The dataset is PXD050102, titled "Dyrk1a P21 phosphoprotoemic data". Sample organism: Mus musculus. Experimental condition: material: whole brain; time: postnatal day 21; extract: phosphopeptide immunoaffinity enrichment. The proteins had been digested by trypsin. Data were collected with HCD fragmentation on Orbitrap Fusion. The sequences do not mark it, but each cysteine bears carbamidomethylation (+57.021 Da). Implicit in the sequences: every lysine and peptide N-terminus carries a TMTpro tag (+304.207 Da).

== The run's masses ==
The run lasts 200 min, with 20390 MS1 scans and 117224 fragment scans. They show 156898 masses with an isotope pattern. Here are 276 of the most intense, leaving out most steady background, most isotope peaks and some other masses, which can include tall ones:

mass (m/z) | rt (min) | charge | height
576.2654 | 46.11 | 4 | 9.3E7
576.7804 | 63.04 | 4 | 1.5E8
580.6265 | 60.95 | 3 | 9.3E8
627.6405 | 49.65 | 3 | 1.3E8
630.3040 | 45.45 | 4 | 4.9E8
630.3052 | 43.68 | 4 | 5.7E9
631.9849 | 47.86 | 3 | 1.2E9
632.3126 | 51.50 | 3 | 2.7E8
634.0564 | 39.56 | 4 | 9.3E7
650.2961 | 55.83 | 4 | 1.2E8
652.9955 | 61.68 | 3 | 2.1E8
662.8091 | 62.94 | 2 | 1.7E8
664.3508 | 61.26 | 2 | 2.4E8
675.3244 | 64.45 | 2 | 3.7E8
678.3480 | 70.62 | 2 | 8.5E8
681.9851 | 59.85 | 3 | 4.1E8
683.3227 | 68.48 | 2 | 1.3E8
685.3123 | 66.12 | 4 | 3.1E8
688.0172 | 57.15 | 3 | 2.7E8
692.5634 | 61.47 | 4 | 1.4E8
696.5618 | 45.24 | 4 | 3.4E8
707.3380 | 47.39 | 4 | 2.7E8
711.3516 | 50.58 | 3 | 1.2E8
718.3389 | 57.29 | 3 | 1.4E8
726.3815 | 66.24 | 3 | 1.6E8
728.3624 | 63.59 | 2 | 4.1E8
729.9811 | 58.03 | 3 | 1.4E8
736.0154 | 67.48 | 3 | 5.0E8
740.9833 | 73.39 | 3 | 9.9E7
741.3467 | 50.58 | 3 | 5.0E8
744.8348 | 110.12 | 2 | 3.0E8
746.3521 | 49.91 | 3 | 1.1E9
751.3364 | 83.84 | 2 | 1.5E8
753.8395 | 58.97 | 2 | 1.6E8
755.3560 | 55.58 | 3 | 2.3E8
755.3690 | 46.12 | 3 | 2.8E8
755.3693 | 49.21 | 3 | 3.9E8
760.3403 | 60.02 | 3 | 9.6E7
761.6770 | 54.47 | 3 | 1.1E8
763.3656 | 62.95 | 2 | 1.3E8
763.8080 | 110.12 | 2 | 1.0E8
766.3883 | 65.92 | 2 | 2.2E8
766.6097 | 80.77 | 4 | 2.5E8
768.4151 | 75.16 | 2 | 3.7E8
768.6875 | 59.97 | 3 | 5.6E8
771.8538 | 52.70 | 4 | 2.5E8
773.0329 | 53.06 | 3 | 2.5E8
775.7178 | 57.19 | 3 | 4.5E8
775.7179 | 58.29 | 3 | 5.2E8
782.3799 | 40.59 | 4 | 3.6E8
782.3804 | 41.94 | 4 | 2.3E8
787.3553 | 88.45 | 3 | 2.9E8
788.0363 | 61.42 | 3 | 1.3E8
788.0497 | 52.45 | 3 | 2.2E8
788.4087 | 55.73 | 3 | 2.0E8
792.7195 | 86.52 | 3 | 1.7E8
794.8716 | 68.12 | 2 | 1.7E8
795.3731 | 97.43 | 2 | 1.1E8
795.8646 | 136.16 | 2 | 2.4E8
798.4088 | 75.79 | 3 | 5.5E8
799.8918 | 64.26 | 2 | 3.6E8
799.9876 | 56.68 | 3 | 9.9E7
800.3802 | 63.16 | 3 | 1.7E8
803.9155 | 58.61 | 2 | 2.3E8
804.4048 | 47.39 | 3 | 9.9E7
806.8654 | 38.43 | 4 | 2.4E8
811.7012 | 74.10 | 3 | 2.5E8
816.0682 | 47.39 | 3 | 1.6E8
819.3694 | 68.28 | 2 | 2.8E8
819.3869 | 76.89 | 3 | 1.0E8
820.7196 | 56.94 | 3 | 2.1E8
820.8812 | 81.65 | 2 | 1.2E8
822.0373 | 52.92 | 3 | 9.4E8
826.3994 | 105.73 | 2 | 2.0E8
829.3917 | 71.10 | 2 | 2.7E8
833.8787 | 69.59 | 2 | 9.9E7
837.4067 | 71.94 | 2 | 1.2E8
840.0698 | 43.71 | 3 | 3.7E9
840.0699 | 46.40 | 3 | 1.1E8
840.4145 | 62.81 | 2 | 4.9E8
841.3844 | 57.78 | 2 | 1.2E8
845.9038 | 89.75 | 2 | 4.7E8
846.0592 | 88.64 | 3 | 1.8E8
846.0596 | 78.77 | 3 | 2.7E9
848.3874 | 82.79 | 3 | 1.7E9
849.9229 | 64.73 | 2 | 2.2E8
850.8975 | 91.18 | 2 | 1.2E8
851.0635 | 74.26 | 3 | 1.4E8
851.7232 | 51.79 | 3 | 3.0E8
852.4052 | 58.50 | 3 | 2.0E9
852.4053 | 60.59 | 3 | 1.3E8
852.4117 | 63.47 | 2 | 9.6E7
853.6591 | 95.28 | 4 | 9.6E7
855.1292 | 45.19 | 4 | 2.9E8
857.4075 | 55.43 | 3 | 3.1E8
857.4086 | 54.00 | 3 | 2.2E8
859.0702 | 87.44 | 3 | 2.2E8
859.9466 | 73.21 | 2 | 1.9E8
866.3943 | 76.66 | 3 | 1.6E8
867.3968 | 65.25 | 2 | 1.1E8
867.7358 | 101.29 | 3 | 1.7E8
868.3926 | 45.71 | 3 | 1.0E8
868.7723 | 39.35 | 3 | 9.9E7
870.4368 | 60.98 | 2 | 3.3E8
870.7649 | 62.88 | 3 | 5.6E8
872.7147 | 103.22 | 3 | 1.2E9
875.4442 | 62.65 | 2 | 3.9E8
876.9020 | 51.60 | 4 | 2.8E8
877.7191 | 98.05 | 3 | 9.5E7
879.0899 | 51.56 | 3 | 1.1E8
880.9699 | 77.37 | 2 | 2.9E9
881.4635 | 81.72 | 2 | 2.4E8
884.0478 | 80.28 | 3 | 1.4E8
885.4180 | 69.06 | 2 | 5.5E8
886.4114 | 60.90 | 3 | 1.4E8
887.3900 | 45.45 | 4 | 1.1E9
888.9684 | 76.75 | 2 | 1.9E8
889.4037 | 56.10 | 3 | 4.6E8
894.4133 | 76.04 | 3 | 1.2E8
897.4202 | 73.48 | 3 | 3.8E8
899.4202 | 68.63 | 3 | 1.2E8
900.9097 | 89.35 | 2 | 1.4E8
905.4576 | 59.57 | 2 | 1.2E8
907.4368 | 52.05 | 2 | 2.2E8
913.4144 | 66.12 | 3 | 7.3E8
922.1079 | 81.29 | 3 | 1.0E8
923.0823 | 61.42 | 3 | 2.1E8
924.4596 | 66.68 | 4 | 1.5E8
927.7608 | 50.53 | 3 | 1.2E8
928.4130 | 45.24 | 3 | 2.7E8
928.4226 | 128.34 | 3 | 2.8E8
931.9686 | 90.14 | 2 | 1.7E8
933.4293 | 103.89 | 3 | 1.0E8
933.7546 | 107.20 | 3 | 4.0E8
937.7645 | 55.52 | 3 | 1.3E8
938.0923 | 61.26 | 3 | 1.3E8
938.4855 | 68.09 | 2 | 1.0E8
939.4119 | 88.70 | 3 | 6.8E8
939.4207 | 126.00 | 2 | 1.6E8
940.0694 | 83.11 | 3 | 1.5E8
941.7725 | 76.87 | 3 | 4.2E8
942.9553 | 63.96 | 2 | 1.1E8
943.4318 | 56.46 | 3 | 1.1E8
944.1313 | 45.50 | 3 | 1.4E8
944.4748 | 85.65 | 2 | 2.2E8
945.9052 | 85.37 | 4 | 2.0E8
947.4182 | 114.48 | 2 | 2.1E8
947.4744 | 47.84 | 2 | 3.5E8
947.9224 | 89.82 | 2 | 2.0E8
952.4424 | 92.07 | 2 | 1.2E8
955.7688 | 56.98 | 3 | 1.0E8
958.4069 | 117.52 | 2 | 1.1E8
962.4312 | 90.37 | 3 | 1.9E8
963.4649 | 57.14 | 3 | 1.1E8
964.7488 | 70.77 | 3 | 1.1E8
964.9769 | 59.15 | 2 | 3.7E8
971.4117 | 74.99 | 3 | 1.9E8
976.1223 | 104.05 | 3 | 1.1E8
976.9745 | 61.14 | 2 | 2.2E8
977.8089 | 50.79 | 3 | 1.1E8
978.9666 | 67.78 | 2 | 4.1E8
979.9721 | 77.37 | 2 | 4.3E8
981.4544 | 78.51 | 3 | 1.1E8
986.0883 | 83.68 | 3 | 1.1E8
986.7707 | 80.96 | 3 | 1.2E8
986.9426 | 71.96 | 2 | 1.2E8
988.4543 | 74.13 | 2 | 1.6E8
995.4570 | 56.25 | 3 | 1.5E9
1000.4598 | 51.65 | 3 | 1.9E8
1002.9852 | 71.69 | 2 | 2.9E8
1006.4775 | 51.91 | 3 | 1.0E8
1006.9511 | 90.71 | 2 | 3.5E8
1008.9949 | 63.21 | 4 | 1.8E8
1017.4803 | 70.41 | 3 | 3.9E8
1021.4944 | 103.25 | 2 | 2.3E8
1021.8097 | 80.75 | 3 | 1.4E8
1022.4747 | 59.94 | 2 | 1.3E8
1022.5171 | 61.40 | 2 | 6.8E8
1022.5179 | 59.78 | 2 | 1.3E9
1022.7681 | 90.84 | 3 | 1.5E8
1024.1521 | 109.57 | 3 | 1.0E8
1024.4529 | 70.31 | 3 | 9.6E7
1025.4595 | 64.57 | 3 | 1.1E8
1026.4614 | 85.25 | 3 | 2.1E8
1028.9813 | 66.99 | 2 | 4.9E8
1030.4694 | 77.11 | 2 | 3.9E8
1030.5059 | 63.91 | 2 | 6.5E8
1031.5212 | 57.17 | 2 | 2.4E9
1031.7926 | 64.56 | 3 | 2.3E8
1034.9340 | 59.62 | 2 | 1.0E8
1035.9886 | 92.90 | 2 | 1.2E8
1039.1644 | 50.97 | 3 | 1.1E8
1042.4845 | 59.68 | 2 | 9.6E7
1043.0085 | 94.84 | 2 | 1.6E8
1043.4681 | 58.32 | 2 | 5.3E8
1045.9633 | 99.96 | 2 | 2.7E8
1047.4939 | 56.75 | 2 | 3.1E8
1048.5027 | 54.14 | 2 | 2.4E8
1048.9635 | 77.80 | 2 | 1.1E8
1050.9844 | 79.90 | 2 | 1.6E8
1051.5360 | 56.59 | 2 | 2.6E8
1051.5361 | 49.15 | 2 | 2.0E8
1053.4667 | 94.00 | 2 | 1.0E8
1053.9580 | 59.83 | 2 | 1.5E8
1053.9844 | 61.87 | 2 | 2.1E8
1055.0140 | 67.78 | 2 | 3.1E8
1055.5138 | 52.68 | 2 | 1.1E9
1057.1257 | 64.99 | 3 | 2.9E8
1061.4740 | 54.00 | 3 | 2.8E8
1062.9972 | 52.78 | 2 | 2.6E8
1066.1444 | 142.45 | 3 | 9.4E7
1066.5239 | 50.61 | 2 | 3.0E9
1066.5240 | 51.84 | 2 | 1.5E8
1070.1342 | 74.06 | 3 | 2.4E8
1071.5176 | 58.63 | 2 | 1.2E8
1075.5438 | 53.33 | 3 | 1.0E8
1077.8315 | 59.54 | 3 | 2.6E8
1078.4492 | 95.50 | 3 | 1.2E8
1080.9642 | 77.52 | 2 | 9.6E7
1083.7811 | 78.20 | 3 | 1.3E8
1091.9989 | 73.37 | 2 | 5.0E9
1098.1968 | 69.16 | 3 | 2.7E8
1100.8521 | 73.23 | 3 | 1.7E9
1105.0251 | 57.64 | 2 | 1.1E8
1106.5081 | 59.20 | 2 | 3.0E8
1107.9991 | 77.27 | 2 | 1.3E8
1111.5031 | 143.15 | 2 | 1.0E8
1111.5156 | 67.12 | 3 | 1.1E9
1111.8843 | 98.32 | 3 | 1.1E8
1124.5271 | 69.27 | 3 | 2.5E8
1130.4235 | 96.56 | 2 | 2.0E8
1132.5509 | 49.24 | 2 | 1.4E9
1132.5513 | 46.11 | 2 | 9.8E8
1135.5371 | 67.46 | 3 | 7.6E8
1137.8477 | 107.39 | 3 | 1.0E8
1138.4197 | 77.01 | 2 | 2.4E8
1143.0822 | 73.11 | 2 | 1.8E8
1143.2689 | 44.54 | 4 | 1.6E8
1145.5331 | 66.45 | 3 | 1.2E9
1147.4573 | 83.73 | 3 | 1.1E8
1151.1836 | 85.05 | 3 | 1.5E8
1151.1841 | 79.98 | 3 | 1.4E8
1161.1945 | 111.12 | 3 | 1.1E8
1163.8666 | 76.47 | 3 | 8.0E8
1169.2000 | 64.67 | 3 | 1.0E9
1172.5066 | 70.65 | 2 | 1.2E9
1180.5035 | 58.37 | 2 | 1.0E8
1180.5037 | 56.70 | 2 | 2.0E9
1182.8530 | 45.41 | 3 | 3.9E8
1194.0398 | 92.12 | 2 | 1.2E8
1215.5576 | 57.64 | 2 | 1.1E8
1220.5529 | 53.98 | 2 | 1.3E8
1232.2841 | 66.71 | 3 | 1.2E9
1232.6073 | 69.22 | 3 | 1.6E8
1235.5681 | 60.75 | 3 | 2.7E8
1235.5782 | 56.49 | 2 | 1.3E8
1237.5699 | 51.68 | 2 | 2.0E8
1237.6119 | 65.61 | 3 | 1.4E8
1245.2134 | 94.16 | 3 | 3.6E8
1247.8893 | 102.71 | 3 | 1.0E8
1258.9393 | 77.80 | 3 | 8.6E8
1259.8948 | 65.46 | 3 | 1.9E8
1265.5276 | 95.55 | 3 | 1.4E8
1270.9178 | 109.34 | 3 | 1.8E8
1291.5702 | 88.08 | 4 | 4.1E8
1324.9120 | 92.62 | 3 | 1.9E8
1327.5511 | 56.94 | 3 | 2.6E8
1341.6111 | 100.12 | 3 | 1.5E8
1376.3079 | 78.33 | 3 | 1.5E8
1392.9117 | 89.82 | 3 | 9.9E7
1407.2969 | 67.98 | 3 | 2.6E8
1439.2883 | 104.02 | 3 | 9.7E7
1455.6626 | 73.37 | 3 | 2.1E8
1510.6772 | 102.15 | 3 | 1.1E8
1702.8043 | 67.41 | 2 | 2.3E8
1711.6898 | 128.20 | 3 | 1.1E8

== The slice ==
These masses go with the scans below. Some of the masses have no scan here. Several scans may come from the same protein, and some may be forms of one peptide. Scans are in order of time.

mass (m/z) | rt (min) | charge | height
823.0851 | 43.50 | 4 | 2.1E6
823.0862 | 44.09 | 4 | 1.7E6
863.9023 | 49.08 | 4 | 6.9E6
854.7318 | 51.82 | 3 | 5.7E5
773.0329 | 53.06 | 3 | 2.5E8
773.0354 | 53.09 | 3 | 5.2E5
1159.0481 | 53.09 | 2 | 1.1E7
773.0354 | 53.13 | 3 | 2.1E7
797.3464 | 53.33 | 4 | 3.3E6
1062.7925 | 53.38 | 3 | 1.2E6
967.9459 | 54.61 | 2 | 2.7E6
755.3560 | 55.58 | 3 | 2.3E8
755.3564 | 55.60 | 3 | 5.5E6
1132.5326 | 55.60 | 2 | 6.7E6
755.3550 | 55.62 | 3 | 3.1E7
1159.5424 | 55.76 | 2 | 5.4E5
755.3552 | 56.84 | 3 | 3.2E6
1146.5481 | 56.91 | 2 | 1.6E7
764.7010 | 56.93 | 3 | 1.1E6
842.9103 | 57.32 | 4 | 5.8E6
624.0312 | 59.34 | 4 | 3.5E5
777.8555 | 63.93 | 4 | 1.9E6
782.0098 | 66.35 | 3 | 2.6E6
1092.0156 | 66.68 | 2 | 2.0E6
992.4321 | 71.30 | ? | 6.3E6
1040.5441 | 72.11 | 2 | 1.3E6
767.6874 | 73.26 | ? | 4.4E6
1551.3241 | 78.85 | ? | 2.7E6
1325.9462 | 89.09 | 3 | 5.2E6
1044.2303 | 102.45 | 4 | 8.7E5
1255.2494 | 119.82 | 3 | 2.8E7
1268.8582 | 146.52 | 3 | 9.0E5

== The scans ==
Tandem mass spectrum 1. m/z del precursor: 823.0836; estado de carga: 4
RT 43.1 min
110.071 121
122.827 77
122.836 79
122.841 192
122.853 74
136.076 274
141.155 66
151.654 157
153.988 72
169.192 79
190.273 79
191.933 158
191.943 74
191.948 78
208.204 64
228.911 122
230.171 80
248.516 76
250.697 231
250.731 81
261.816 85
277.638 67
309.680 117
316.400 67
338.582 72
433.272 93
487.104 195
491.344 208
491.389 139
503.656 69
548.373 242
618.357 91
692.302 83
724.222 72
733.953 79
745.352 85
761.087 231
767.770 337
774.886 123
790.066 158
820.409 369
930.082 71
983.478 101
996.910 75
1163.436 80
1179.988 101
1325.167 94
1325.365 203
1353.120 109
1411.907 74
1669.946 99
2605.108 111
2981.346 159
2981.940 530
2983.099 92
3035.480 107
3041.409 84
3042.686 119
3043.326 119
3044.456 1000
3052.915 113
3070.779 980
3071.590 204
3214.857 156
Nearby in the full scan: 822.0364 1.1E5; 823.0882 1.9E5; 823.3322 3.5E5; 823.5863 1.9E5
Labelled peaks: none
Suggested sequence: no confident match

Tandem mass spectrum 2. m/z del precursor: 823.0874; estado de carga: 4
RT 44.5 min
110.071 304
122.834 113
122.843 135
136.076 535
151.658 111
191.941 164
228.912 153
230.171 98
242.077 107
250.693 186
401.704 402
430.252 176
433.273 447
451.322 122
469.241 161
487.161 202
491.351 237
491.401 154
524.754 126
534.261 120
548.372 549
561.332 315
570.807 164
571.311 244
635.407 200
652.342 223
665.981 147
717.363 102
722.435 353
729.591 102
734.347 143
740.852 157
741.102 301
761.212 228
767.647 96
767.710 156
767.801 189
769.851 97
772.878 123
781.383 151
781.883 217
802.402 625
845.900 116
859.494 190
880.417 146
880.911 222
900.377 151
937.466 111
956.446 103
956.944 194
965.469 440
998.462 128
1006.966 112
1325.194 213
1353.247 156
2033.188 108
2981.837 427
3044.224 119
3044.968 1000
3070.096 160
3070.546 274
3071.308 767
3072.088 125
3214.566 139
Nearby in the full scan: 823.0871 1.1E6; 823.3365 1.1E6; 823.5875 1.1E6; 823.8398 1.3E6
Labelled peaks:
y1 +K	451.322
y2 +P	548.372
y3 +S	635.407
y4 +S	722.435
y5 +H	859.494
y5^2	430.252
y8^2 +GSH	570.807
y9^2 +Y	652.342
y11^2 +EE	781.383
y12^2 +E	845.900
b1 +Q	433.273
b2 +Q	561.332
b5 +GS[Phospho]D	900.377
y11-NH3^2	772.878
y13-H3PO4^2	880.417
b5-H3PO4	802.402
b6-H3PO4	965.469
immonium H	110.071
immonium Y	136.076
y11^2 M+1	781.883
y13-H3PO4^2 M+1	880.911
Suggested sequence: QQGS[Phospho]DYTS[Phospho]TS[Phospho]EEEYGSHHSSPK [0.45] or QQGS[Phospho]DYT[Phospho]STS[Phospho]EEEYGSHHSSPK [0.20] or QQGS[Phospho]DYTST[Phospho]S[Phospho]EEEYGSHHSSPK [0.20] or QQGS[Phospho]DYT[Phospho]S[Phospho]TSEEEYGSHHSSPK [0.05]

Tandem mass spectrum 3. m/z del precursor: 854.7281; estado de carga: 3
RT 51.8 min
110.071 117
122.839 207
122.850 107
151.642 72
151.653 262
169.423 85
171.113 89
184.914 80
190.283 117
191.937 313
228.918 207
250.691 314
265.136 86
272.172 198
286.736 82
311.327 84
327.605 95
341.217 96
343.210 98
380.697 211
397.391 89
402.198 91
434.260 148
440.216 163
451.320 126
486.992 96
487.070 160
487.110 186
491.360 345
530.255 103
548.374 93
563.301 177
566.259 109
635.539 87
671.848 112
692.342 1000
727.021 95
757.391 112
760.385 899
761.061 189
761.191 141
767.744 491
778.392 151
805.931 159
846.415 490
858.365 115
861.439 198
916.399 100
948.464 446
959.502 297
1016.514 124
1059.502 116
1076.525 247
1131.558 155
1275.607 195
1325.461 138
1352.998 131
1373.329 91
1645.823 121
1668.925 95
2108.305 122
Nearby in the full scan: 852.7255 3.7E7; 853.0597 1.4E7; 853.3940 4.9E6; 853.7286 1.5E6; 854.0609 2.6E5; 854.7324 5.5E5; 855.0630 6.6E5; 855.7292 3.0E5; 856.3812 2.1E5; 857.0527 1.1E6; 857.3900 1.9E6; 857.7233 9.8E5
Labelled peaks:
y2 +PR	272.172
y3 +A	343.210
y8	858.365
b1 +E	434.260
b2 +E	563.301
b3 +E	692.342
b5 +PG	846.415
b6 +L	959.502
b8 +GD	1131.558
b10 +SG	1275.607
y8-H3PO4	760.385
y8-H3PO4^2	380.697
y9-H3PO4	861.439
y10-H3PO4	948.464
y11-H3PO4	1076.525
internal GL	171.113
internal PGLGD	440.216
immonium H	110.071
Suggested sequence: EEEPGLGDSGIQSTPGS[Phospho]GHAPR [0.98]

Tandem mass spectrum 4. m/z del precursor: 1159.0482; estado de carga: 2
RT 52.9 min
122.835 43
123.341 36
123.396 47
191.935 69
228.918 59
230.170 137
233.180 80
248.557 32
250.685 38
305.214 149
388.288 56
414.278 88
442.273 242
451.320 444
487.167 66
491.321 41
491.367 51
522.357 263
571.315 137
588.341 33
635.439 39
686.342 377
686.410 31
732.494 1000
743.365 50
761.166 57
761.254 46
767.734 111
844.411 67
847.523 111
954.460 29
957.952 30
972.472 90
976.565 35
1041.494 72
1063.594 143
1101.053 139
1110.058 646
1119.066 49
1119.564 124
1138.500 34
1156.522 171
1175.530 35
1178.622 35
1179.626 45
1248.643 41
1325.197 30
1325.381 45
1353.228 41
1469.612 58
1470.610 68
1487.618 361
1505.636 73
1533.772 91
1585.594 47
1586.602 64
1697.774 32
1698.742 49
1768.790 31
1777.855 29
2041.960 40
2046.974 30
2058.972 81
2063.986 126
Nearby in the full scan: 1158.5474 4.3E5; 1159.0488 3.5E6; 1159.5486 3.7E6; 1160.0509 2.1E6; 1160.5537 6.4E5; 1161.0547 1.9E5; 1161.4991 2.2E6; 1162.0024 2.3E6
Labelled peaks:
y1 +K	451.320
y2 +A	522.357
y3 +L	635.439
y4 +P	732.494
y5 +D	847.523
y6 +E	976.565
y7 +S	1063.594
y8 +D	1178.622
b1 +H	442.273
b2 +E	571.315
b3 +D	686.342
b4 +G	743.365
b5 +T	844.411
b6 +Q	972.472
b11	1585.594
y12-H3PO4	1533.772
y14-H3PO4	1777.855
b6-H2O	954.460
b7-H3PO4	1041.494
b8-H3PO4	1156.522
b11-H3PO4	1487.618
b14-H3PO4	1768.790
a1	414.278
prec-H3PO4^2	1110.058
whole tag	305.214
y8 M+1	1179.626
b11 M+1	1586.602
Suggested sequence: HEDGTQS[Phospho]DSEDPLAK [0.99]

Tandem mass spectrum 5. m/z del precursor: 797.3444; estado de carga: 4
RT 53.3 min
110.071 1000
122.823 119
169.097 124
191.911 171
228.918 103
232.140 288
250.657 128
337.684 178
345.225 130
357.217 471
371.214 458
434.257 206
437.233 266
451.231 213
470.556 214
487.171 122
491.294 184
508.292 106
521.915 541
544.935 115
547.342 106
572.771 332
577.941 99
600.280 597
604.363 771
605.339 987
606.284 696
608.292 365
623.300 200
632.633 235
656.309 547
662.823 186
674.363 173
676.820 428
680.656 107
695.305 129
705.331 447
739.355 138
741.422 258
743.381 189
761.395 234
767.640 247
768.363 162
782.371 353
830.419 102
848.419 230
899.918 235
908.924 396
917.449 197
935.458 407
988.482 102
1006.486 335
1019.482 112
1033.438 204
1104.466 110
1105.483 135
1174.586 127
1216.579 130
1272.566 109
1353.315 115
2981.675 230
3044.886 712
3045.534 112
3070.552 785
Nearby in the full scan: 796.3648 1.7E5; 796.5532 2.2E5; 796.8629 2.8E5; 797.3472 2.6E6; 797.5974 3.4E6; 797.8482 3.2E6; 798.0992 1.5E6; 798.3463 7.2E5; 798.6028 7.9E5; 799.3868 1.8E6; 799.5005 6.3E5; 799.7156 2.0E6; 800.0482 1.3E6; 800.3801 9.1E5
Labelled peaks:
y2 +GR	232.140
y3 +L	345.225
y4 +Y	508.292
y5 +P	605.339
y9	1033.438
y10 +A	1104.466
y12 +PA	1272.566
b1 +E	434.257
b2 +L	547.342
b3 +G	604.363
b4 +H	741.422
b4^2	371.214
b5^2 +C	451.231
b8^2 +GGE	572.771
b9^2 +A	608.292
b10^2 +H	676.820
b11^2 +G	705.331
b11^3	470.556
b13^2 +PG	782.371
b13^3	521.915
y6-H3PO4	674.363
y6-H3PO4^2	337.684
y7-H3PO4	761.395
y8-H3PO4	848.419
y9-H3PO4	935.458
y10-H3PO4	1006.486
y12-H3PO4	1174.586
b16-H3PO4^2	908.924
internal PA	169.097
immonium H	110.071
Suggested sequence: ELGHCGGEAHGPGPSS[Phospho]PAASSSS[Phospho]PYLGR [0.85] or ELGHCGGEAHGPGPS[Phospho]SPAASSSS[Phospho]PYLGR [0.15]

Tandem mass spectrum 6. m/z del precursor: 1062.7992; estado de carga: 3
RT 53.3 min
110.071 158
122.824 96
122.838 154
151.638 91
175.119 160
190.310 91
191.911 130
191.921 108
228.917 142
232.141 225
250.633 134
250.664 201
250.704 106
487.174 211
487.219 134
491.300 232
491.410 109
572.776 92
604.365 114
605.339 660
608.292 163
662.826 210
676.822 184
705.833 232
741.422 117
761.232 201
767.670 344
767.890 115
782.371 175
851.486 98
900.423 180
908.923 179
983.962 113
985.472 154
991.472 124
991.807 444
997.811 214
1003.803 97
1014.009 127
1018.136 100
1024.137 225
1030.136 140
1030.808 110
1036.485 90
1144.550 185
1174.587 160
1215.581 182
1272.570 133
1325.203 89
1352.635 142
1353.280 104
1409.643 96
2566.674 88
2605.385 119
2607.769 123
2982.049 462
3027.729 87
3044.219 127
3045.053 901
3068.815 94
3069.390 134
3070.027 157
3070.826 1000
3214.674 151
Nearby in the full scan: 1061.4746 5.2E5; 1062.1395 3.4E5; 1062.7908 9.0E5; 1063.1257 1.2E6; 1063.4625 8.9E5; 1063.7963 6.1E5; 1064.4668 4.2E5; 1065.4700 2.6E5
The same neutral mass as scan 5, at another charge and at about the same time. Shared peaks include scan 5's b4, b8^2, b9^2, b10^2, b13^2, y2, y5 and y12.
Labelled peaks:
y1 +R	175.119
y2 +G	232.141
y5 +PYL	605.339
y12	1272.570
b3 +ELG	604.365
b4 +H	741.422
b8	1144.550
b8^2	572.776
b9 +A	1215.581
b9^2	608.292
b10 +H	1352.635
b10^2	676.822
b11 +G	1409.643
b13^2 +PG	782.371
y12-H3PO4	1174.587
b16-H3PO4^2	908.923
prec-H3PO4^3	1030.136
immonium H	110.071
Suggested sequence: ELGHCGGEAHGPGPSS[Phospho]PAASSSS[Phospho]PYLGR [0.60] or ELGHCGGEAHGPGPSS[Phospho]PAAS[Phospho]SSSPYLGR [0.10] or ELGHCGGEAHGPGPSS[Phospho]PAASS[Phospho]SSPYLGR [0.10] or ELGHCGGEAHGPGPSS[Phospho]PAASSS[Phospho]SPYLGR [0.05]

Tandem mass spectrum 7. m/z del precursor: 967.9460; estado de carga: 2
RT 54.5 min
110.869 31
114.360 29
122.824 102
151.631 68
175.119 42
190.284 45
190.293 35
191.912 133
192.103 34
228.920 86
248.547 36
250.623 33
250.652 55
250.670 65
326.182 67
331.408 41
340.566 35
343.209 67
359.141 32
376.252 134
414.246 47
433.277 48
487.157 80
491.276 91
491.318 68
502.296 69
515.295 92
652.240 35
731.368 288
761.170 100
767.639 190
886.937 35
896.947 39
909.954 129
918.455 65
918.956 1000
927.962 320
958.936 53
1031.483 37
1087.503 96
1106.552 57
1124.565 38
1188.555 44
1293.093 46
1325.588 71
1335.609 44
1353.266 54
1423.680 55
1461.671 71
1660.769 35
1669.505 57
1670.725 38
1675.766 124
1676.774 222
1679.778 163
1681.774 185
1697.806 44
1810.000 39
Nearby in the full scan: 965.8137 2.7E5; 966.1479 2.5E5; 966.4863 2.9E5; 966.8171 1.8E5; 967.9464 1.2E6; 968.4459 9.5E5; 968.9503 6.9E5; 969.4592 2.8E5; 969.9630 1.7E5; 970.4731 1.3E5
Labelled peaks:
y1 +R	175.119
y3 +PA	343.209
y4 +A	414.246
y5 +T	515.295
y7 +SE	731.368
y11	1087.503
y12 +T	1188.555
y13 +F	1335.609
b1 +A	376.252
b2 +G	433.277
y3-NH3	326.182
y15-H3PO4	1461.671
b3-H3PO4	502.296
b9-H3PO4	1106.552
b12-H3PO4	1423.680
prec-H3PO4^2	918.956
prec-H2O^2	958.936
Suggested sequence: AGS[Phospho]FTGPSDSETAPAR [0.99]

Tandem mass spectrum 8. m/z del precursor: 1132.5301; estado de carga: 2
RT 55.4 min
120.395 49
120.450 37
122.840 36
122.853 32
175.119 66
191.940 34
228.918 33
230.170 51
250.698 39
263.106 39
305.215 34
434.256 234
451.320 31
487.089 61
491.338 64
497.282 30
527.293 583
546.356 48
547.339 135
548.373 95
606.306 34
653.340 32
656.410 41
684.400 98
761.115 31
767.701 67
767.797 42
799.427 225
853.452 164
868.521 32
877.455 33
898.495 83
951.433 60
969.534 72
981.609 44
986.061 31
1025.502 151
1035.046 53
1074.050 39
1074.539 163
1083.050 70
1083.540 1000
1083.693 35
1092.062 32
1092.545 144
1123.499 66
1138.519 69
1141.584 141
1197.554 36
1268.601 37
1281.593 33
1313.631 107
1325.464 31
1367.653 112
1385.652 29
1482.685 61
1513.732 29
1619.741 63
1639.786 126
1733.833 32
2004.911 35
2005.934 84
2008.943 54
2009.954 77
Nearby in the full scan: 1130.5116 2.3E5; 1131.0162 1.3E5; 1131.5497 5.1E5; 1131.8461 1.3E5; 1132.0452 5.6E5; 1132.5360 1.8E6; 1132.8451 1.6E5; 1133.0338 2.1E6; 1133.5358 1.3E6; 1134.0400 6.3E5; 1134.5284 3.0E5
Labelled peaks:
y1 +R	175.119
y5	527.293
y9	951.433
b1 +E	434.256
b2 +I	547.339
b3 +H	684.400
b4 +D	799.427
b5 +V	898.495
b6 +A	969.534
b8 +GD	1141.584
b10 +GD	1313.631
b12 +SL	1513.732
y7-H3PO4	653.340
y9-H3PO4	853.452
y11-H3PO4	1025.502
y13-H3PO4	1197.554
y14-H3PO4	1268.601
y15-H3PO4	1367.653
y16-H3PO4	1482.685
y17-H3PO4	1619.741
b14-H3PO4	1639.786
a3	656.410
prec-H3PO4^2	1083.540
whole tag	305.215
Suggested sequence: EIHDVAGDGDSLGS[Phospho]PGPTR [0.99]

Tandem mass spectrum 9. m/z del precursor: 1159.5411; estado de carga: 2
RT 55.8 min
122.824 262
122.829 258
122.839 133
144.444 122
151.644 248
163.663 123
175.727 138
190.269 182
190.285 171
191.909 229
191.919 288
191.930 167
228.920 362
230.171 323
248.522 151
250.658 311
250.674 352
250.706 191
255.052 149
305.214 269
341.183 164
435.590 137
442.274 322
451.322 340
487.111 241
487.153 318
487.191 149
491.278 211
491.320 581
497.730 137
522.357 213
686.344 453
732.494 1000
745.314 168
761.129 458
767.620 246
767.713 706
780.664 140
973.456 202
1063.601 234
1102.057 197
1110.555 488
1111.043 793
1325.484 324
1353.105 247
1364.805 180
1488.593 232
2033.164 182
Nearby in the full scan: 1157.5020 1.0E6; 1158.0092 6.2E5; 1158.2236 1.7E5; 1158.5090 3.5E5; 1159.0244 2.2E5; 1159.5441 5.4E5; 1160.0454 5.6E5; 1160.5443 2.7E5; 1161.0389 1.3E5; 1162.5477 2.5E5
Labelled peaks:
y1 +K	451.322
y2 +A	522.357
y4 +PL	732.494
y7 +SED	1063.601
b1 +H	442.274
b3 +ED	686.344
b9-NH3	1325.484
b11-H3PO4	1488.593
prec-H3PO4^2	1110.555
whole tag	305.214
Suggested sequence: HEDGT[Phospho]Q[Deamidated]SDSEDPLAK [0.40] or HEDGTQS[Phospho]DSEDPLAK with an M+1 precursor [0.20] or HEDGT[Phospho]QSDSEDPLAK with an M+1 precursor [0.20]

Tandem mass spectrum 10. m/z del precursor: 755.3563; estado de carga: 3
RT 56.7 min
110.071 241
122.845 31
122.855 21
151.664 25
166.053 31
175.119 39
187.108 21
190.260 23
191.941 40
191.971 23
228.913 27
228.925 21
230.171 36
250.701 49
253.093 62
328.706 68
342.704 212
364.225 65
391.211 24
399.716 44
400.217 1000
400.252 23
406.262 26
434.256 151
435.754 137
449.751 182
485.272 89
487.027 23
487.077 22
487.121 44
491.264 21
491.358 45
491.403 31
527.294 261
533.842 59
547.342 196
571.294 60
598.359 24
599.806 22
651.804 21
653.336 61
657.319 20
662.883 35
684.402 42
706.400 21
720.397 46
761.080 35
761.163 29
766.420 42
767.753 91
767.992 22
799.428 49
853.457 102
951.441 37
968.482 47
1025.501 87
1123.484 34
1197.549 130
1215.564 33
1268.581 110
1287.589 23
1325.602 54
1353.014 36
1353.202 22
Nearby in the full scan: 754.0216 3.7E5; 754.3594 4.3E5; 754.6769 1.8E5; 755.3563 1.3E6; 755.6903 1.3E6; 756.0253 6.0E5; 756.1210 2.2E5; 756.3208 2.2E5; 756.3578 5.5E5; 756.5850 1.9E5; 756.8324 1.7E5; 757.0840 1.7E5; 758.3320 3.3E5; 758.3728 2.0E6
Same neutral mass as scan 8, in a different charge state. The peaks in common include scan 8's b1, b2, b3, b4, y1 and y5.
Labelled peaks:
y1 +R	175.119
y5	527.294
y11	1123.484
b1 +E	434.256
b2 +I	547.342
b3 +H	684.402
b3^2	342.704
b4 +D	799.428
b4^2	400.217
b5^2 +V	449.751
b6^2 +A	485.272
b8^2 +GD	571.294
b9^2 +G	599.806
b10^2 +D	657.319
y7-H3PO4	653.336
y8-H3PO4	766.420
y9-H3PO4	853.457
y10-H3PO4	968.482
y11-H3PO4	1025.501
y13-H3PO4	1197.549
y14-H3PO4	1268.581
b4-H2O^2	391.211
a1	406.262
internal HD	253.093
immonium H	110.071
Suggested sequence: EIHDVAGDGDSLGS[Phospho]PGPTR [0.99]

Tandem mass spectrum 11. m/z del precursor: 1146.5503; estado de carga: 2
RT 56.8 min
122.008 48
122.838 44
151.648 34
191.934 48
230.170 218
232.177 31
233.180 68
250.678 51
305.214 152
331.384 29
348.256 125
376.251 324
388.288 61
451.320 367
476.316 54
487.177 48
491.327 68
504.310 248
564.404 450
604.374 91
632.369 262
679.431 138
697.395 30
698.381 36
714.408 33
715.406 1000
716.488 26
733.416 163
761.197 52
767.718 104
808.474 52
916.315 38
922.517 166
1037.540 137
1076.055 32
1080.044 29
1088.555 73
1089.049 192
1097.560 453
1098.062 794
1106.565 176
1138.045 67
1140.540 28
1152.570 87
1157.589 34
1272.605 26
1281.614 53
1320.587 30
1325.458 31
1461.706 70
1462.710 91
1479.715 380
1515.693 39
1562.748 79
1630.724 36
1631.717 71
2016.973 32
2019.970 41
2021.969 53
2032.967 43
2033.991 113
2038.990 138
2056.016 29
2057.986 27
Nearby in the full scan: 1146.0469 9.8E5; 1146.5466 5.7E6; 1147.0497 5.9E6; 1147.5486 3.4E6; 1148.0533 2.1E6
Labelled peaks:
y1 +K	451.320
y2 +L	564.404
y3 +D	679.431
y4 +E	808.474
y5 +N	922.517
y6 +D	1037.540
y7 +D	1152.570
y8 +E	1281.614
y10 +PT	1479.715
b1 +A	376.251
b2 +Q	504.310
b3 +Q	632.369
y10-H2O	1461.706
y11-H3PO4	1562.748
b4-H3PO4	715.406
b9-H3PO4	1272.605
b11-H3PO4	1515.693
b12-H3PO4	1630.724
a1	348.256
a2	476.316
a3	604.374
prec-H3PO4^2	1097.560
prec-NH3^2	1138.045
whole tag	305.214
prec-H3PO4^2 M+1	1098.062
y10-H2O M+1	1462.710
Suggested sequence: AQQT[Phospho]PTEDDNEDLK [0.85] or AQQTPT[Phospho]EDDNEDLK [0.10]

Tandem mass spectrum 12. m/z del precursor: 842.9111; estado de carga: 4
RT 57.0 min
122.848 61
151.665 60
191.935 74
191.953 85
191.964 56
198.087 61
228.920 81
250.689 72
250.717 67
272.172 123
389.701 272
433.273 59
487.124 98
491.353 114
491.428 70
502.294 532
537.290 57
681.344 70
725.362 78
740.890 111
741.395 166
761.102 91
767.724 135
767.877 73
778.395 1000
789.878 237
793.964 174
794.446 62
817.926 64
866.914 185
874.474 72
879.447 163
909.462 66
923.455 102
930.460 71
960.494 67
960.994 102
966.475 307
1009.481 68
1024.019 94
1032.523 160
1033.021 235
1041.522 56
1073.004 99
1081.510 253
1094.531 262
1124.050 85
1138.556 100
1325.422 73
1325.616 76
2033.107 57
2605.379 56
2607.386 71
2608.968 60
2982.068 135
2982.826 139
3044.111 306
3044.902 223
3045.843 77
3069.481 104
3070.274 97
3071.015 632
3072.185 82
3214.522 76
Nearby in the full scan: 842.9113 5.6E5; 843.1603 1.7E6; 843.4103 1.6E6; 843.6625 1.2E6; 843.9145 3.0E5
Labelled peaks:
y2 +PR	272.172
y5 +GHA	537.290
y7 +GS	681.344
y8 +P	778.395
y8^2	389.701
y9 +T	879.447
y10 +S	966.475
y11 +Q	1094.531
b1 +Q	433.273
b10^2	725.362
b11^2 +E	789.878
b13^2 +PG	866.914
b14^2 +L	923.455
b16^2 +GD	1009.481
b18^2 +SG	1081.510
b2-H3PO4	502.294
b6-H2O	960.494
b11-H3PO4^2	740.890
b13-H3PO4^2	817.926
b14-H3PO4^2	874.474
b18-H3PO4^2	1032.523
b18-NH3^2	1073.004
b11-H3PO4^2 M+1	741.395
b18-H3PO4^2 M+1	1033.021
Suggested sequence: QS[Phospho]PPLAGREEEPGLGDSGIQSTPGSGHAPR [0.99]

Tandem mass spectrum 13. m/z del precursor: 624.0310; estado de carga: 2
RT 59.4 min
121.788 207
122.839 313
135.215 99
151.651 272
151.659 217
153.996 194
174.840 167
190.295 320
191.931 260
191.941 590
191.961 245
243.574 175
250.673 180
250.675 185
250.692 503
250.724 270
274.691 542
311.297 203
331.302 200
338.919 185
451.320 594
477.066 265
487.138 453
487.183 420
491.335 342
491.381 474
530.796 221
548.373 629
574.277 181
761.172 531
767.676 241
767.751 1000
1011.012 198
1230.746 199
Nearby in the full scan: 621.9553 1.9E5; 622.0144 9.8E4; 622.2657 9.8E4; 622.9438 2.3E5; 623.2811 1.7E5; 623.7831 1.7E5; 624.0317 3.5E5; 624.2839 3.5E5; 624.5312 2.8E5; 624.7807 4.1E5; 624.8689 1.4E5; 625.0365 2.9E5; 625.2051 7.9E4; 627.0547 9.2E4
Labelled peaks: none
Suggested sequence: no confident match

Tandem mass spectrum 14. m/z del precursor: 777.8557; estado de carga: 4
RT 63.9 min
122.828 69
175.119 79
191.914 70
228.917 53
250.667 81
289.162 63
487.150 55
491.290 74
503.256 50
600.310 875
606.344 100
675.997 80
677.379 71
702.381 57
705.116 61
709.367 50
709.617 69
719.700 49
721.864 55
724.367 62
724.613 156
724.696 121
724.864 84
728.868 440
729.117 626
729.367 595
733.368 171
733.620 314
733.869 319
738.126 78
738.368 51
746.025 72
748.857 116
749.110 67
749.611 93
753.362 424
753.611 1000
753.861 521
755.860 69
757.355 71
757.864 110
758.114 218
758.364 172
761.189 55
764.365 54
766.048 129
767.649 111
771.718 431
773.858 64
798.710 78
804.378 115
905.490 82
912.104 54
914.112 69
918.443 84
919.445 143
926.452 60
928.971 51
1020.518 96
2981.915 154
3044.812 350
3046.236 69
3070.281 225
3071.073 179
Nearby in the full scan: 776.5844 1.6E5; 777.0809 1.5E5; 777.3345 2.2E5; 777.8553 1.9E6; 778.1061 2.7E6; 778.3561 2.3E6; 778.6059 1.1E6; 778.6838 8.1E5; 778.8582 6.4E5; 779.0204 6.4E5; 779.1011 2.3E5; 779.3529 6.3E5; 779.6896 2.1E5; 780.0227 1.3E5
Labelled peaks:
y1 +R	175.119
y5	503.256
y6 +P	600.310
b3 +SVD	606.344
b4 +A	677.379
b6 +LD	905.490
b7 +D	1020.518
b10^2 +INR	702.381
b15-H3PO4^2	928.971
prec-H3PO4^4	753.362
prec-H3PO4^4 M+1	753.611
prec-H3PO4^4 M+2	753.861
Suggested sequence: SVDALDDINRPGS[Phospho]TESGRSS[Phospho]PPSSGR [0.20] or SVDALDDINRPGST[Phospho]ESGRSS[Phospho]PPSSGR [0.15] or SVDALDDINRPGSTESGRS[Phospho]S[Phospho]PPSSGR [0.10] or SVDALDDINRPGSTES[Phospho]GRSS[Phospho]PPSSGR [0.10]

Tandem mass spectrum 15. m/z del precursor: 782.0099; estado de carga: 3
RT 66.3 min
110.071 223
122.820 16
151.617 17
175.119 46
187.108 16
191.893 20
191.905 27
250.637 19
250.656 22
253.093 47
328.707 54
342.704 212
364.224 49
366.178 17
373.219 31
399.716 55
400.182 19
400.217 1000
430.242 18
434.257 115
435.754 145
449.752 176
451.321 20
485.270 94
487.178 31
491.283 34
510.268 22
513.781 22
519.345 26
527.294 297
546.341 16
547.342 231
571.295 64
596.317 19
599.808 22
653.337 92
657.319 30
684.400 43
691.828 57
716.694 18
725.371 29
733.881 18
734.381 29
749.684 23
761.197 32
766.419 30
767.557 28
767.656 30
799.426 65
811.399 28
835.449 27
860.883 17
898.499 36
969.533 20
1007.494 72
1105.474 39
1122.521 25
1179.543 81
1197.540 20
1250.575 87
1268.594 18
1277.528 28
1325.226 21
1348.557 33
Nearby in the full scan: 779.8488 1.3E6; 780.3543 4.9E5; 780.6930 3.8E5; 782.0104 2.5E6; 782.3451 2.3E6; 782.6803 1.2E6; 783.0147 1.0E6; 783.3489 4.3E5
Relative to scan 10, this peptide measures about 79.96 Da heavier. Recurring here: that scan's b4^2, b5^2, b6^2, b8^2, b9^2, b10^2, y1 and y5.
Labelled peaks:
y1 +R	175.119
y3 +PT	373.219
y4 +G	430.242
y5 +P	527.294
b1 +E	434.257
b2 +I	547.342
b3 +H	684.400
b3^2	342.704
b4 +D	799.426
b4^2	400.217
b5 +V	898.499
b5^2	449.752
b6 +A	969.533
b6^2	485.270
b7^2 +G	513.781
b8^2 +D	571.295
b9^2 +G	599.808
b10^2 +D	657.319
y5-NH3	510.268
y6-H3PO4	596.317
y7-H3PO4	653.337
y8-H3PO4	766.419
y11-H3PO4	1105.474
y13-H3PO4	1277.528
y14-H3PO4	1348.557
b11-H3PO4^2	691.828
a2	519.345
internal HD	253.093
internal IHD	366.178
immonium H	110.071
Suggested sequence: EIHDVAGDGDS[Phospho]LGS[Phospho]PGPTR [0.99]

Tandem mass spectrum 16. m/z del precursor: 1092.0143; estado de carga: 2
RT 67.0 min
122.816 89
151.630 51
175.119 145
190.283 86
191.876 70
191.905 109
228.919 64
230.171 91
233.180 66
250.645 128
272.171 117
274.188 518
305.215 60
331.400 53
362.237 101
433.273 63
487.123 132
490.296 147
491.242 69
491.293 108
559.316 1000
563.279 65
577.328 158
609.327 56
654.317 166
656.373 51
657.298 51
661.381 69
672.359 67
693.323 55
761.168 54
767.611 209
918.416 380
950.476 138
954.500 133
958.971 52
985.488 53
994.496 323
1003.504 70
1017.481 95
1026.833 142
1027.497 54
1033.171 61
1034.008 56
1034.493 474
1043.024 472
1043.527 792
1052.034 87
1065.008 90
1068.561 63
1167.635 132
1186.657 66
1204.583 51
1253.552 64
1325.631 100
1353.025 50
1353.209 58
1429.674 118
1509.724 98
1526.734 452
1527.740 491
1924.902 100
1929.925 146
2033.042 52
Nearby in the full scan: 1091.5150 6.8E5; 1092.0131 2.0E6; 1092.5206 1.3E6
Labelled peaks:
y1 +R	175.119
y2 +V	274.188
y5 +SSD	563.279
y8 +PEE	918.416
y9 +V	1017.481
y13	1429.674
y14 +P	1526.734
b1 +G	362.237
b2 +Q	490.296
b3 +S[Phospho]	657.298
b3-H3PO4	559.316
b4-H3PO4	656.373
b8-H3PO4	1068.561
b9-H3PO4	1167.635
prec-H3PO4^2	1043.024
internal PPESVV	609.327
whole tag	305.215
prec-H3PO4^2 M+1	1043.527
y14 M+1	1527.740
Suggested sequence: GQS[Phospho]PPESVVPEESSDVR [0.99]

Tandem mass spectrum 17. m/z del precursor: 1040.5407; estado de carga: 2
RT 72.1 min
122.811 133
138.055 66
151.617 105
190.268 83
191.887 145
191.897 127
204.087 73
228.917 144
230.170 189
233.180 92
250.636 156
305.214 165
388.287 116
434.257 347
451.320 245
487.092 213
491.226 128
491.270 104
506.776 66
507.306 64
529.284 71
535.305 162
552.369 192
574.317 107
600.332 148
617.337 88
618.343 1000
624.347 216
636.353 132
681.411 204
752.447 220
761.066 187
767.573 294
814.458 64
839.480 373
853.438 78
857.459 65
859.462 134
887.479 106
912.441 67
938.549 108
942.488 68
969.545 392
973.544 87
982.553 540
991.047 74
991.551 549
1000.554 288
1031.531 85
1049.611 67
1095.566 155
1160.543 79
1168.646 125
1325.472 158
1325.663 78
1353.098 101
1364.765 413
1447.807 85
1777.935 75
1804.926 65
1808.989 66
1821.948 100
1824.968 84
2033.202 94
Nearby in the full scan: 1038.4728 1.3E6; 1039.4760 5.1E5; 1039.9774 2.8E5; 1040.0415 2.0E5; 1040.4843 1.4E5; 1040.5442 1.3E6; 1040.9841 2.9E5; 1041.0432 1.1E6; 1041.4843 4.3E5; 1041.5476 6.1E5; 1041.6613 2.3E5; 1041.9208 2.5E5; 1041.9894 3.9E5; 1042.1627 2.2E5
Labelled peaks:
y1 +K	451.320
y2 +T	552.369
y3 +E	681.411
y4 +A	752.447
y5 +S	839.480
y6 +V	938.549
y8 +ET	1168.646
y10 +PV	1364.765
b1 +E	434.257
b2 +T	535.305
b5 +T[Phospho]PV	912.441
y11-H3PO4	1447.807
b3-H3PO4	618.343
b5-H3PO4	814.458
a2	507.306
prec-H3PO4^2	991.551
prec-H2O^2	1031.531
whole tag	305.214
Suggested sequence: ETT[Phospho]PVETVSAETK [0.99]

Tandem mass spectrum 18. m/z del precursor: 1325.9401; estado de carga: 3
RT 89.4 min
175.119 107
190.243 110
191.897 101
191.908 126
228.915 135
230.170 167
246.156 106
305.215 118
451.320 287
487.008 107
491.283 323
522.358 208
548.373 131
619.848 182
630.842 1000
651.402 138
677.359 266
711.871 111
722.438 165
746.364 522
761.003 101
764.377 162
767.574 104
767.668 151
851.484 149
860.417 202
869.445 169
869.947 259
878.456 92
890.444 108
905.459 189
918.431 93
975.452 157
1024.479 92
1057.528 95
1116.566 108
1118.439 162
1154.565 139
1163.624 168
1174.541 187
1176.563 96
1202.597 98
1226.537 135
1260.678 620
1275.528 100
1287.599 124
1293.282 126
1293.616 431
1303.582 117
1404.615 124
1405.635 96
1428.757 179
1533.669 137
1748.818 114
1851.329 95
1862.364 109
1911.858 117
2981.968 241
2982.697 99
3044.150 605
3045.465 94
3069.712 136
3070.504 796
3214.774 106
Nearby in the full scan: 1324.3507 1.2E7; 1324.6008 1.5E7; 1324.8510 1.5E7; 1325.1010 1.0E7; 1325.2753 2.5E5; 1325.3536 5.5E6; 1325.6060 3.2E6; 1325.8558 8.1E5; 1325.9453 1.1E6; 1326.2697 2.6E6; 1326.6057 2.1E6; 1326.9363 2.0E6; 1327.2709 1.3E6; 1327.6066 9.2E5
Labelled peaks:
y1 +R	175.119
y2 +A	246.156
y7	860.417
y8 +D	975.452
y10 +AQ	1174.541
y11 +E	1303.582
y12 +T	1404.615
y13 +E	1533.669
b5^2	619.848
b6^2 +D	677.359
b10^2	918.431
b7-H3PO4^2	711.871
b10-H3PO4^2	869.445
b13-NH3^2	1024.479
whole tag	305.215
b10-H3PO4^2 M+1	869.947
Suggested sequence: KQEEDDS[Phospho]LSDAGTYTIETEAQDQEVEEAR with an M+1 precursor [0.85]

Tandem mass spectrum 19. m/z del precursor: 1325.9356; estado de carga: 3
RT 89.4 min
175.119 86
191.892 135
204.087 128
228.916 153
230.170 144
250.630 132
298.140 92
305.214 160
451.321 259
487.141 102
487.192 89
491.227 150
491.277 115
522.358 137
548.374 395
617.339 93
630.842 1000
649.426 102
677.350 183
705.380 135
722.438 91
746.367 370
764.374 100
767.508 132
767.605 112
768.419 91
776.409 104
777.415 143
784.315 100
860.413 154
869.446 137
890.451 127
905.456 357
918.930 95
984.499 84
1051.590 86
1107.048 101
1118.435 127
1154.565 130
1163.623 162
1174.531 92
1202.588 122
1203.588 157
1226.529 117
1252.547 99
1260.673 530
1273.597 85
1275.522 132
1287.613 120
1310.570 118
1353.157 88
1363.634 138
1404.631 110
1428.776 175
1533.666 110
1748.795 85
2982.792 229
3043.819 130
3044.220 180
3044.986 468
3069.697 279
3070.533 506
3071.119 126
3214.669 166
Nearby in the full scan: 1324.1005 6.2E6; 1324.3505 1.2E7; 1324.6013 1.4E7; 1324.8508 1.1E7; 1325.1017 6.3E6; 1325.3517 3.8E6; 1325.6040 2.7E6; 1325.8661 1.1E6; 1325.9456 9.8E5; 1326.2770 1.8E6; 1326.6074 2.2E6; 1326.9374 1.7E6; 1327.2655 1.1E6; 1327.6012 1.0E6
Labelled peaks:
y1 +R	175.119
y7	860.413
y10 +AQD	1174.531
y12 +TE	1404.631
y13 +E	1533.666
b6^2	677.350
b8^2 +SL	777.415
b8-H2O^2	768.419
b10-H3PO4^2	869.446
b18-H3PO4^2	1287.613
whole tag	305.214
Suggested sequence: KQEEDDSLS[Phospho]DAGTYTIETEAQDQEVEEAR with an M+1 precursor [0.40] or KQEEDDS[Phospho]LSDAGTYTIETEAQDQEVEEAR with an M+1 precursor [0.35] or KQEEDDSLSDAGTY[Phospho]TIETEAQDQEVEEAR with an M+1 precursor [0.10]

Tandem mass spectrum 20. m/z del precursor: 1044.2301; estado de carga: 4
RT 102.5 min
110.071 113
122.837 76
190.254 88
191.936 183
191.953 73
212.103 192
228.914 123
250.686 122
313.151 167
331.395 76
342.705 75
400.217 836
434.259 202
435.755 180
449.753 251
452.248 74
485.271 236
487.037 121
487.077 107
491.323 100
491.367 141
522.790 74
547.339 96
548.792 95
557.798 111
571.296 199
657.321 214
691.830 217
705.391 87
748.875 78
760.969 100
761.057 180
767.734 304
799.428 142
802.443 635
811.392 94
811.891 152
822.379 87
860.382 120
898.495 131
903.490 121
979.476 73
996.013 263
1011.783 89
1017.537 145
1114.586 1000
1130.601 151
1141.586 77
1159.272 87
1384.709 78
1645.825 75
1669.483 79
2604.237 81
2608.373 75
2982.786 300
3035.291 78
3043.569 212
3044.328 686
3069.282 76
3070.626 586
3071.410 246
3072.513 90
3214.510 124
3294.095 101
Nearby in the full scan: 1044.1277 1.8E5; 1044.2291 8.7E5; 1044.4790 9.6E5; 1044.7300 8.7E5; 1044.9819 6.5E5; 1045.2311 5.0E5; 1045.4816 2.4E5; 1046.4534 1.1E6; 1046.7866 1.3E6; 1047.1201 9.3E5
Relative to scan 15, this peptide measures about 1829.88 Da heavier. Shared peaks include scan 15's b3^2, b4, b4^2, b5, b5^2, b6^2, b8^2 and b10^2.
Labelled peaks:
y7	705.391
y8 +P	802.443
y9 +T	903.490
y9^2	452.248
y10 +N	1017.537
y11 +P	1114.586
y11^2	557.798
y14 +GNV	1384.709
y29^3	1011.783
b1 +E	434.259
b2 +I	547.339
b3^2 +H	342.705
b4 +D	799.428
b4^2	400.217
b5 +V	898.495
b5^2	449.753
b6^2 +A	485.271
b8 +GD	1141.586
b8^2	571.296
b10^2 +GD	657.321
y11-H2O^2	548.792
b11-H3PO4^2	691.830
b14-H3PO4^2	860.382
internal PN	212.103
internal PNT	313.151
immonium H	110.071
Suggested sequence: EIHDVAGDGDS[Phospho]LGS[Phospho]PGPTRS[Phospho]PSLGNVPNTPASTISAR [0.60] or EIHDVAGDGDS[Phospho]LGS[Phospho]PGPTRSPS[Phospho]LGNVPNTPASTISAR [0.15] or EIHDVAGDGDS[Phospho]LGS[Phospho]PGPT[Phospho]RSPSLGNVPNTPASTISAR [0.10]

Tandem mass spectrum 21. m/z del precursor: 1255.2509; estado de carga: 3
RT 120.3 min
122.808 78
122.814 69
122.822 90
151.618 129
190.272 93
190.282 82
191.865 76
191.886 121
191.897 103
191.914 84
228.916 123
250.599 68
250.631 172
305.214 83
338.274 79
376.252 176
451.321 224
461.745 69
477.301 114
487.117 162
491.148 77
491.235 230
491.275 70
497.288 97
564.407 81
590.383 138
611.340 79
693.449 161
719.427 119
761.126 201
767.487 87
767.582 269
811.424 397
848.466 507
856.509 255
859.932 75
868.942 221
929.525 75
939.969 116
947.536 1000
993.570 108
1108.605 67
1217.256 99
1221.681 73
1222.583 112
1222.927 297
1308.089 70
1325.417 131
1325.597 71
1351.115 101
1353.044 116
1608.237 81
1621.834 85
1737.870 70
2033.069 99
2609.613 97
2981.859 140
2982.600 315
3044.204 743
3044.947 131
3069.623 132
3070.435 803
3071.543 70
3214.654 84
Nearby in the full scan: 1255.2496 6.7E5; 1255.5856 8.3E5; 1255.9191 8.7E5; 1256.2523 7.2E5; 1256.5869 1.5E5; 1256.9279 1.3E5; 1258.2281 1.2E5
Labelled peaks:
y1 +K	451.321
y2 +L	564.407
y3 +E	693.449
y4 +Y	856.509
y5 +H	993.570
y5^2	497.288
y6 +D	1108.605
y7 +L	1221.681
y7^2	611.340
y11	1621.834
y11^2	811.424
y12^2 +D	868.942
y14^2 +AA	939.969
b1 +A	376.252
b2 +T	477.301
b3 +I	590.383
b4 +E	719.427
b5 +E	848.466
b6 +V	947.536
y12-H2O^2	859.932
b6-H2O	929.525
b27-H3PO4^2	1608.237
prec-H3PO4^3	1222.583
whole tag	305.214
prec-H3PO4^3 M+1	1222.927
Suggested sequence: ATIEEVPS[Phospho]EDEGEDAADGVEDLDHYELK [0.99]

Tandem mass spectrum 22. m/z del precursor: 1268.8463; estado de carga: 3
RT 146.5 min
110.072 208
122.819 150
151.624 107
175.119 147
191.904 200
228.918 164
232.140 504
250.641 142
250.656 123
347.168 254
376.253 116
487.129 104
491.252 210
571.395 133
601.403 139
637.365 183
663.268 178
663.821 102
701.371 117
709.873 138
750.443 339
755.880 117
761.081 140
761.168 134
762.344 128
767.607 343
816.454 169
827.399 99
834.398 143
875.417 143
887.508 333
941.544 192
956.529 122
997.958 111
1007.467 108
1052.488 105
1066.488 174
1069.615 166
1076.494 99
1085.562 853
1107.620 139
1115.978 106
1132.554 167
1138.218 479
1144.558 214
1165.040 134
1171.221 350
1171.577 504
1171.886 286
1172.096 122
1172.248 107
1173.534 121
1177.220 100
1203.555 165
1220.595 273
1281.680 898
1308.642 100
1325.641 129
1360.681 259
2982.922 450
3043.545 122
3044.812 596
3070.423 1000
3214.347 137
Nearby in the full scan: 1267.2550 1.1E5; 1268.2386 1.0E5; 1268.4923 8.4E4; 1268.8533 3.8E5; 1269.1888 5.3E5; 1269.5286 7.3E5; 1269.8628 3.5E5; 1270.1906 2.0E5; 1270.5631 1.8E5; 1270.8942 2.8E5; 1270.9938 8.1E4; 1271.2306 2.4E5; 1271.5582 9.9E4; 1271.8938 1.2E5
Labelled peaks:
y1 +R	175.119
y2 +G	232.140
y3 +D	347.168
y6 +SND	663.268
y7 +V	762.344
y8 +I	875.417
y10 +PI	1085.562
y12 +PV	1281.680
y13^2 +H	709.873
b1 +A	376.253
b3 +FN	637.365
b4 +L	750.443
b5 +H	887.508
b6-H3PO4	956.529
b7-H3PO4	1069.615
immonium H	110.072
Suggested sequence: AFNLHS[Phospho]LS[Phospho]S[Phospho]ES[Phospho]EDDTEHPVPIIVSNDDGR [0.30] or AFNLHS[Phospho]LSS[Phospho]ES[Phospho]EDDT[Phospho]EHPVPIIVSNDDGR [0.20] or AFNLHS[Phospho]LS[Phospho]S[Phospho]ESEDDT[Phospho]EHPVPIIVSNDDGR [0.20] or AFNLHS[Phospho]LS[Phospho]SES[Phospho]EDDT[Phospho]EHPVPIIVSNDDGR [0.20]

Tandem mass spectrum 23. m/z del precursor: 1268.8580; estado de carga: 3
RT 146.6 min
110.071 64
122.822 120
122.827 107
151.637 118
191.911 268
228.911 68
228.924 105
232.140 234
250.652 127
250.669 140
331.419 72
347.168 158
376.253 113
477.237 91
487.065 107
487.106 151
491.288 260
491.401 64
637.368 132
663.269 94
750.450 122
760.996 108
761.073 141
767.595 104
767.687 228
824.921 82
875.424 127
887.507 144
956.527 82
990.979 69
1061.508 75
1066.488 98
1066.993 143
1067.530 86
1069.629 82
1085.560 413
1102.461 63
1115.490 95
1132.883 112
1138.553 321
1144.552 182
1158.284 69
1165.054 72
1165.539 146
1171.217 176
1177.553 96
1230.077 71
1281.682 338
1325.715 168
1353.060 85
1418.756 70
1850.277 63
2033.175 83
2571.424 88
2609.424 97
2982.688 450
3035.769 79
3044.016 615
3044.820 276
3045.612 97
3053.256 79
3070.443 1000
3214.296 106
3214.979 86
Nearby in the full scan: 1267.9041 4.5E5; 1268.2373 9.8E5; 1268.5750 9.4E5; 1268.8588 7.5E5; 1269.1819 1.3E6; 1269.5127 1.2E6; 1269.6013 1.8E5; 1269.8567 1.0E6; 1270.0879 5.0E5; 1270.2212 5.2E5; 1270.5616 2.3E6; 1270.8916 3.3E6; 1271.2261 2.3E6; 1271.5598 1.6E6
Labelled peaks:
y2 +GR	232.140
y3 +D	347.168
y6 +SND	663.269
y8 +IV	875.424
y10 +PI	1085.560
y12 +PV	1281.682
y15^2 +TEH	824.921
b1 +A	376.253
b3 +FN	637.368
b4 +L	750.450
b5 +H	887.507
b6-H3PO4	956.527
immonium H	110.071
Suggested sequence: AFNLHS[Phospho]LS[Phospho]S[Phospho]ES[Phospho]EDDTEHPVPIIVSNDDGR [0.85]

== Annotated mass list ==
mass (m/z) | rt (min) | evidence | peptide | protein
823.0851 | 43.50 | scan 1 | unlabelled | -
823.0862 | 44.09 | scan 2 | QQGS[Phospho]DYTS[Phospho]TS[Phospho]EEEYGSHHSSPK (site uncertain) | Cep170b
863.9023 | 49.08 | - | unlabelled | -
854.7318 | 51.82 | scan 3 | EEEPGLGDSGIQSTPGS[Phospho]GHAPR | Zdhhc5
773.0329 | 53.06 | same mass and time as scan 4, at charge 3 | HEDGTQS[Phospho]DSEDPLAK | Cep170b
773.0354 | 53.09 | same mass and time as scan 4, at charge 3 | HEDGTQS[Phospho]DSEDPLAK | Cep170b
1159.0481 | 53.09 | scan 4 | HEDGTQS[Phospho]DSEDPLAK | Cep170b
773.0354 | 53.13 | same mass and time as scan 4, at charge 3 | HEDGTQS[Phospho]DSEDPLAK | Cep170b
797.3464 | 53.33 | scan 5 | ELGHCGGEAHGPGPSS[Phospho]PAASSSS[Phospho]PYLGR (site uncertain) | Lmtk2
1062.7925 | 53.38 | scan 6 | ELGHCGGEAHGPGPSS[Phospho]PAASSSS[Phospho]PYLGR (site uncertain) | Lmtk2
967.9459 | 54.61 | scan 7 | AGS[Phospho]FTGPSDSETAPAR | Cep170b
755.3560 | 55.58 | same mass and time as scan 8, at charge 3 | EIHDVAGDGDSLGS[Phospho]PGPTR | Cep170b
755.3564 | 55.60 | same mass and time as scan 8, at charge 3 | EIHDVAGDGDSLGS[Phospho]PGPTR | Cep170b
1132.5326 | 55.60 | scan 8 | EIHDVAGDGDSLGS[Phospho]PGPTR | Cep170b
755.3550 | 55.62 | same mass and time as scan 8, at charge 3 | EIHDVAGDGDSLGS[Phospho]PGPTR | Cep170b
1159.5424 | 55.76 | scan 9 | HEDGT[Phospho]Q[Deamidated]SDSEDPLAK (only a guess) | Cep170b, if the peptide is right
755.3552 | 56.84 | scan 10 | EIHDVAGDGDSLGS[Phospho]PGPTR | Cep170b
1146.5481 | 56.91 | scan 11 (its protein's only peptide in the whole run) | AQQT[Phospho]PTEDDNEDLK (site uncertain) | Mtcl3 (rests on one peptide)
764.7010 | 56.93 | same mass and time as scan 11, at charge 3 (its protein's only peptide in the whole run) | AQQT[Phospho]PTEDDNEDLK (site uncertain) | Mtcl3 (rests on one peptide)
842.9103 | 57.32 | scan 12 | QS[Phospho]PPLAGREEEPGLGDSGIQSTPGSGHAPR | Zdhhc5
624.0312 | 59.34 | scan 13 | unlabelled | -
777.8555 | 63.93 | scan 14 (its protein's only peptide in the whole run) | SVDALDDINRPGS[Phospho]TESGRSS[Phospho]PPSSGR (only a guess) | Lsr, if the peptide is right (rests on one peptide)
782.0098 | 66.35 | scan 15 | EIHDVAGDGDS[Phospho]LGS[Phospho]PGPTR | Cep170b
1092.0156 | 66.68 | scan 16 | GQS[Phospho]PPESVVPEESSDVR | Lmtk2
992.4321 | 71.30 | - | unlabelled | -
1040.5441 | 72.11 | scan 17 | ETT[Phospho]PVETVSAETK | Cep170b
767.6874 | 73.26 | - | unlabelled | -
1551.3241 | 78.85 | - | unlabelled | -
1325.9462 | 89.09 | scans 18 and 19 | KQEEDDS[Phospho]LSDAGTYTIETEAQDQEVEEAR with an M+1 precursor | Cep170b
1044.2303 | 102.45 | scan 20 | EIHDVAGDGDS[Phospho]LGS[Phospho]PGPTRS[Phospho]PSLGNVPNTPASTISAR (site uncertain) | Cep170b
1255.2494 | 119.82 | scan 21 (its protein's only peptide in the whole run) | ATIEEVPS[Phospho]EDEGEDAADGVEDLDHYELK | Expressed sequence AA414768 (A0ABJ3HP67) (rests on one peptide)
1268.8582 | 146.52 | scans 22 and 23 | AFNLHS[Phospho]LS[Phospho]S[Phospho]ES[Phospho]EDDTEHPVPIIVSNDDGR | Lmtk2

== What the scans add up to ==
- Scans 2, 4, 7, 8, 10, 15, 17, 18, 19 and 20: 7 peptides of Centrosomal protein of 170 kDa protein B (Cep170b, Q80U49). These scans cover residues 301-313, 354-368, 555-583, 1164-1179, 1239-1260 and 1328-1364 of its 1574 residues. Scan 9 may belong here too.
- Scans 3 and 12: 2 peptides of Palmitoyltransferase ZDHHC5 (Zdhhc5, Q8VDZ4). These scans cover residues 553-582 of its 715 residues.
- Scans 5, 6, 16, 22 and 23: 3 peptides of Serine/threonine-protein kinase LMTK2 (Lmtk2, Q3TYD6). These scans cover residues 1102-1118, 1269-1297 and 1344-1371 of its 1471 residues.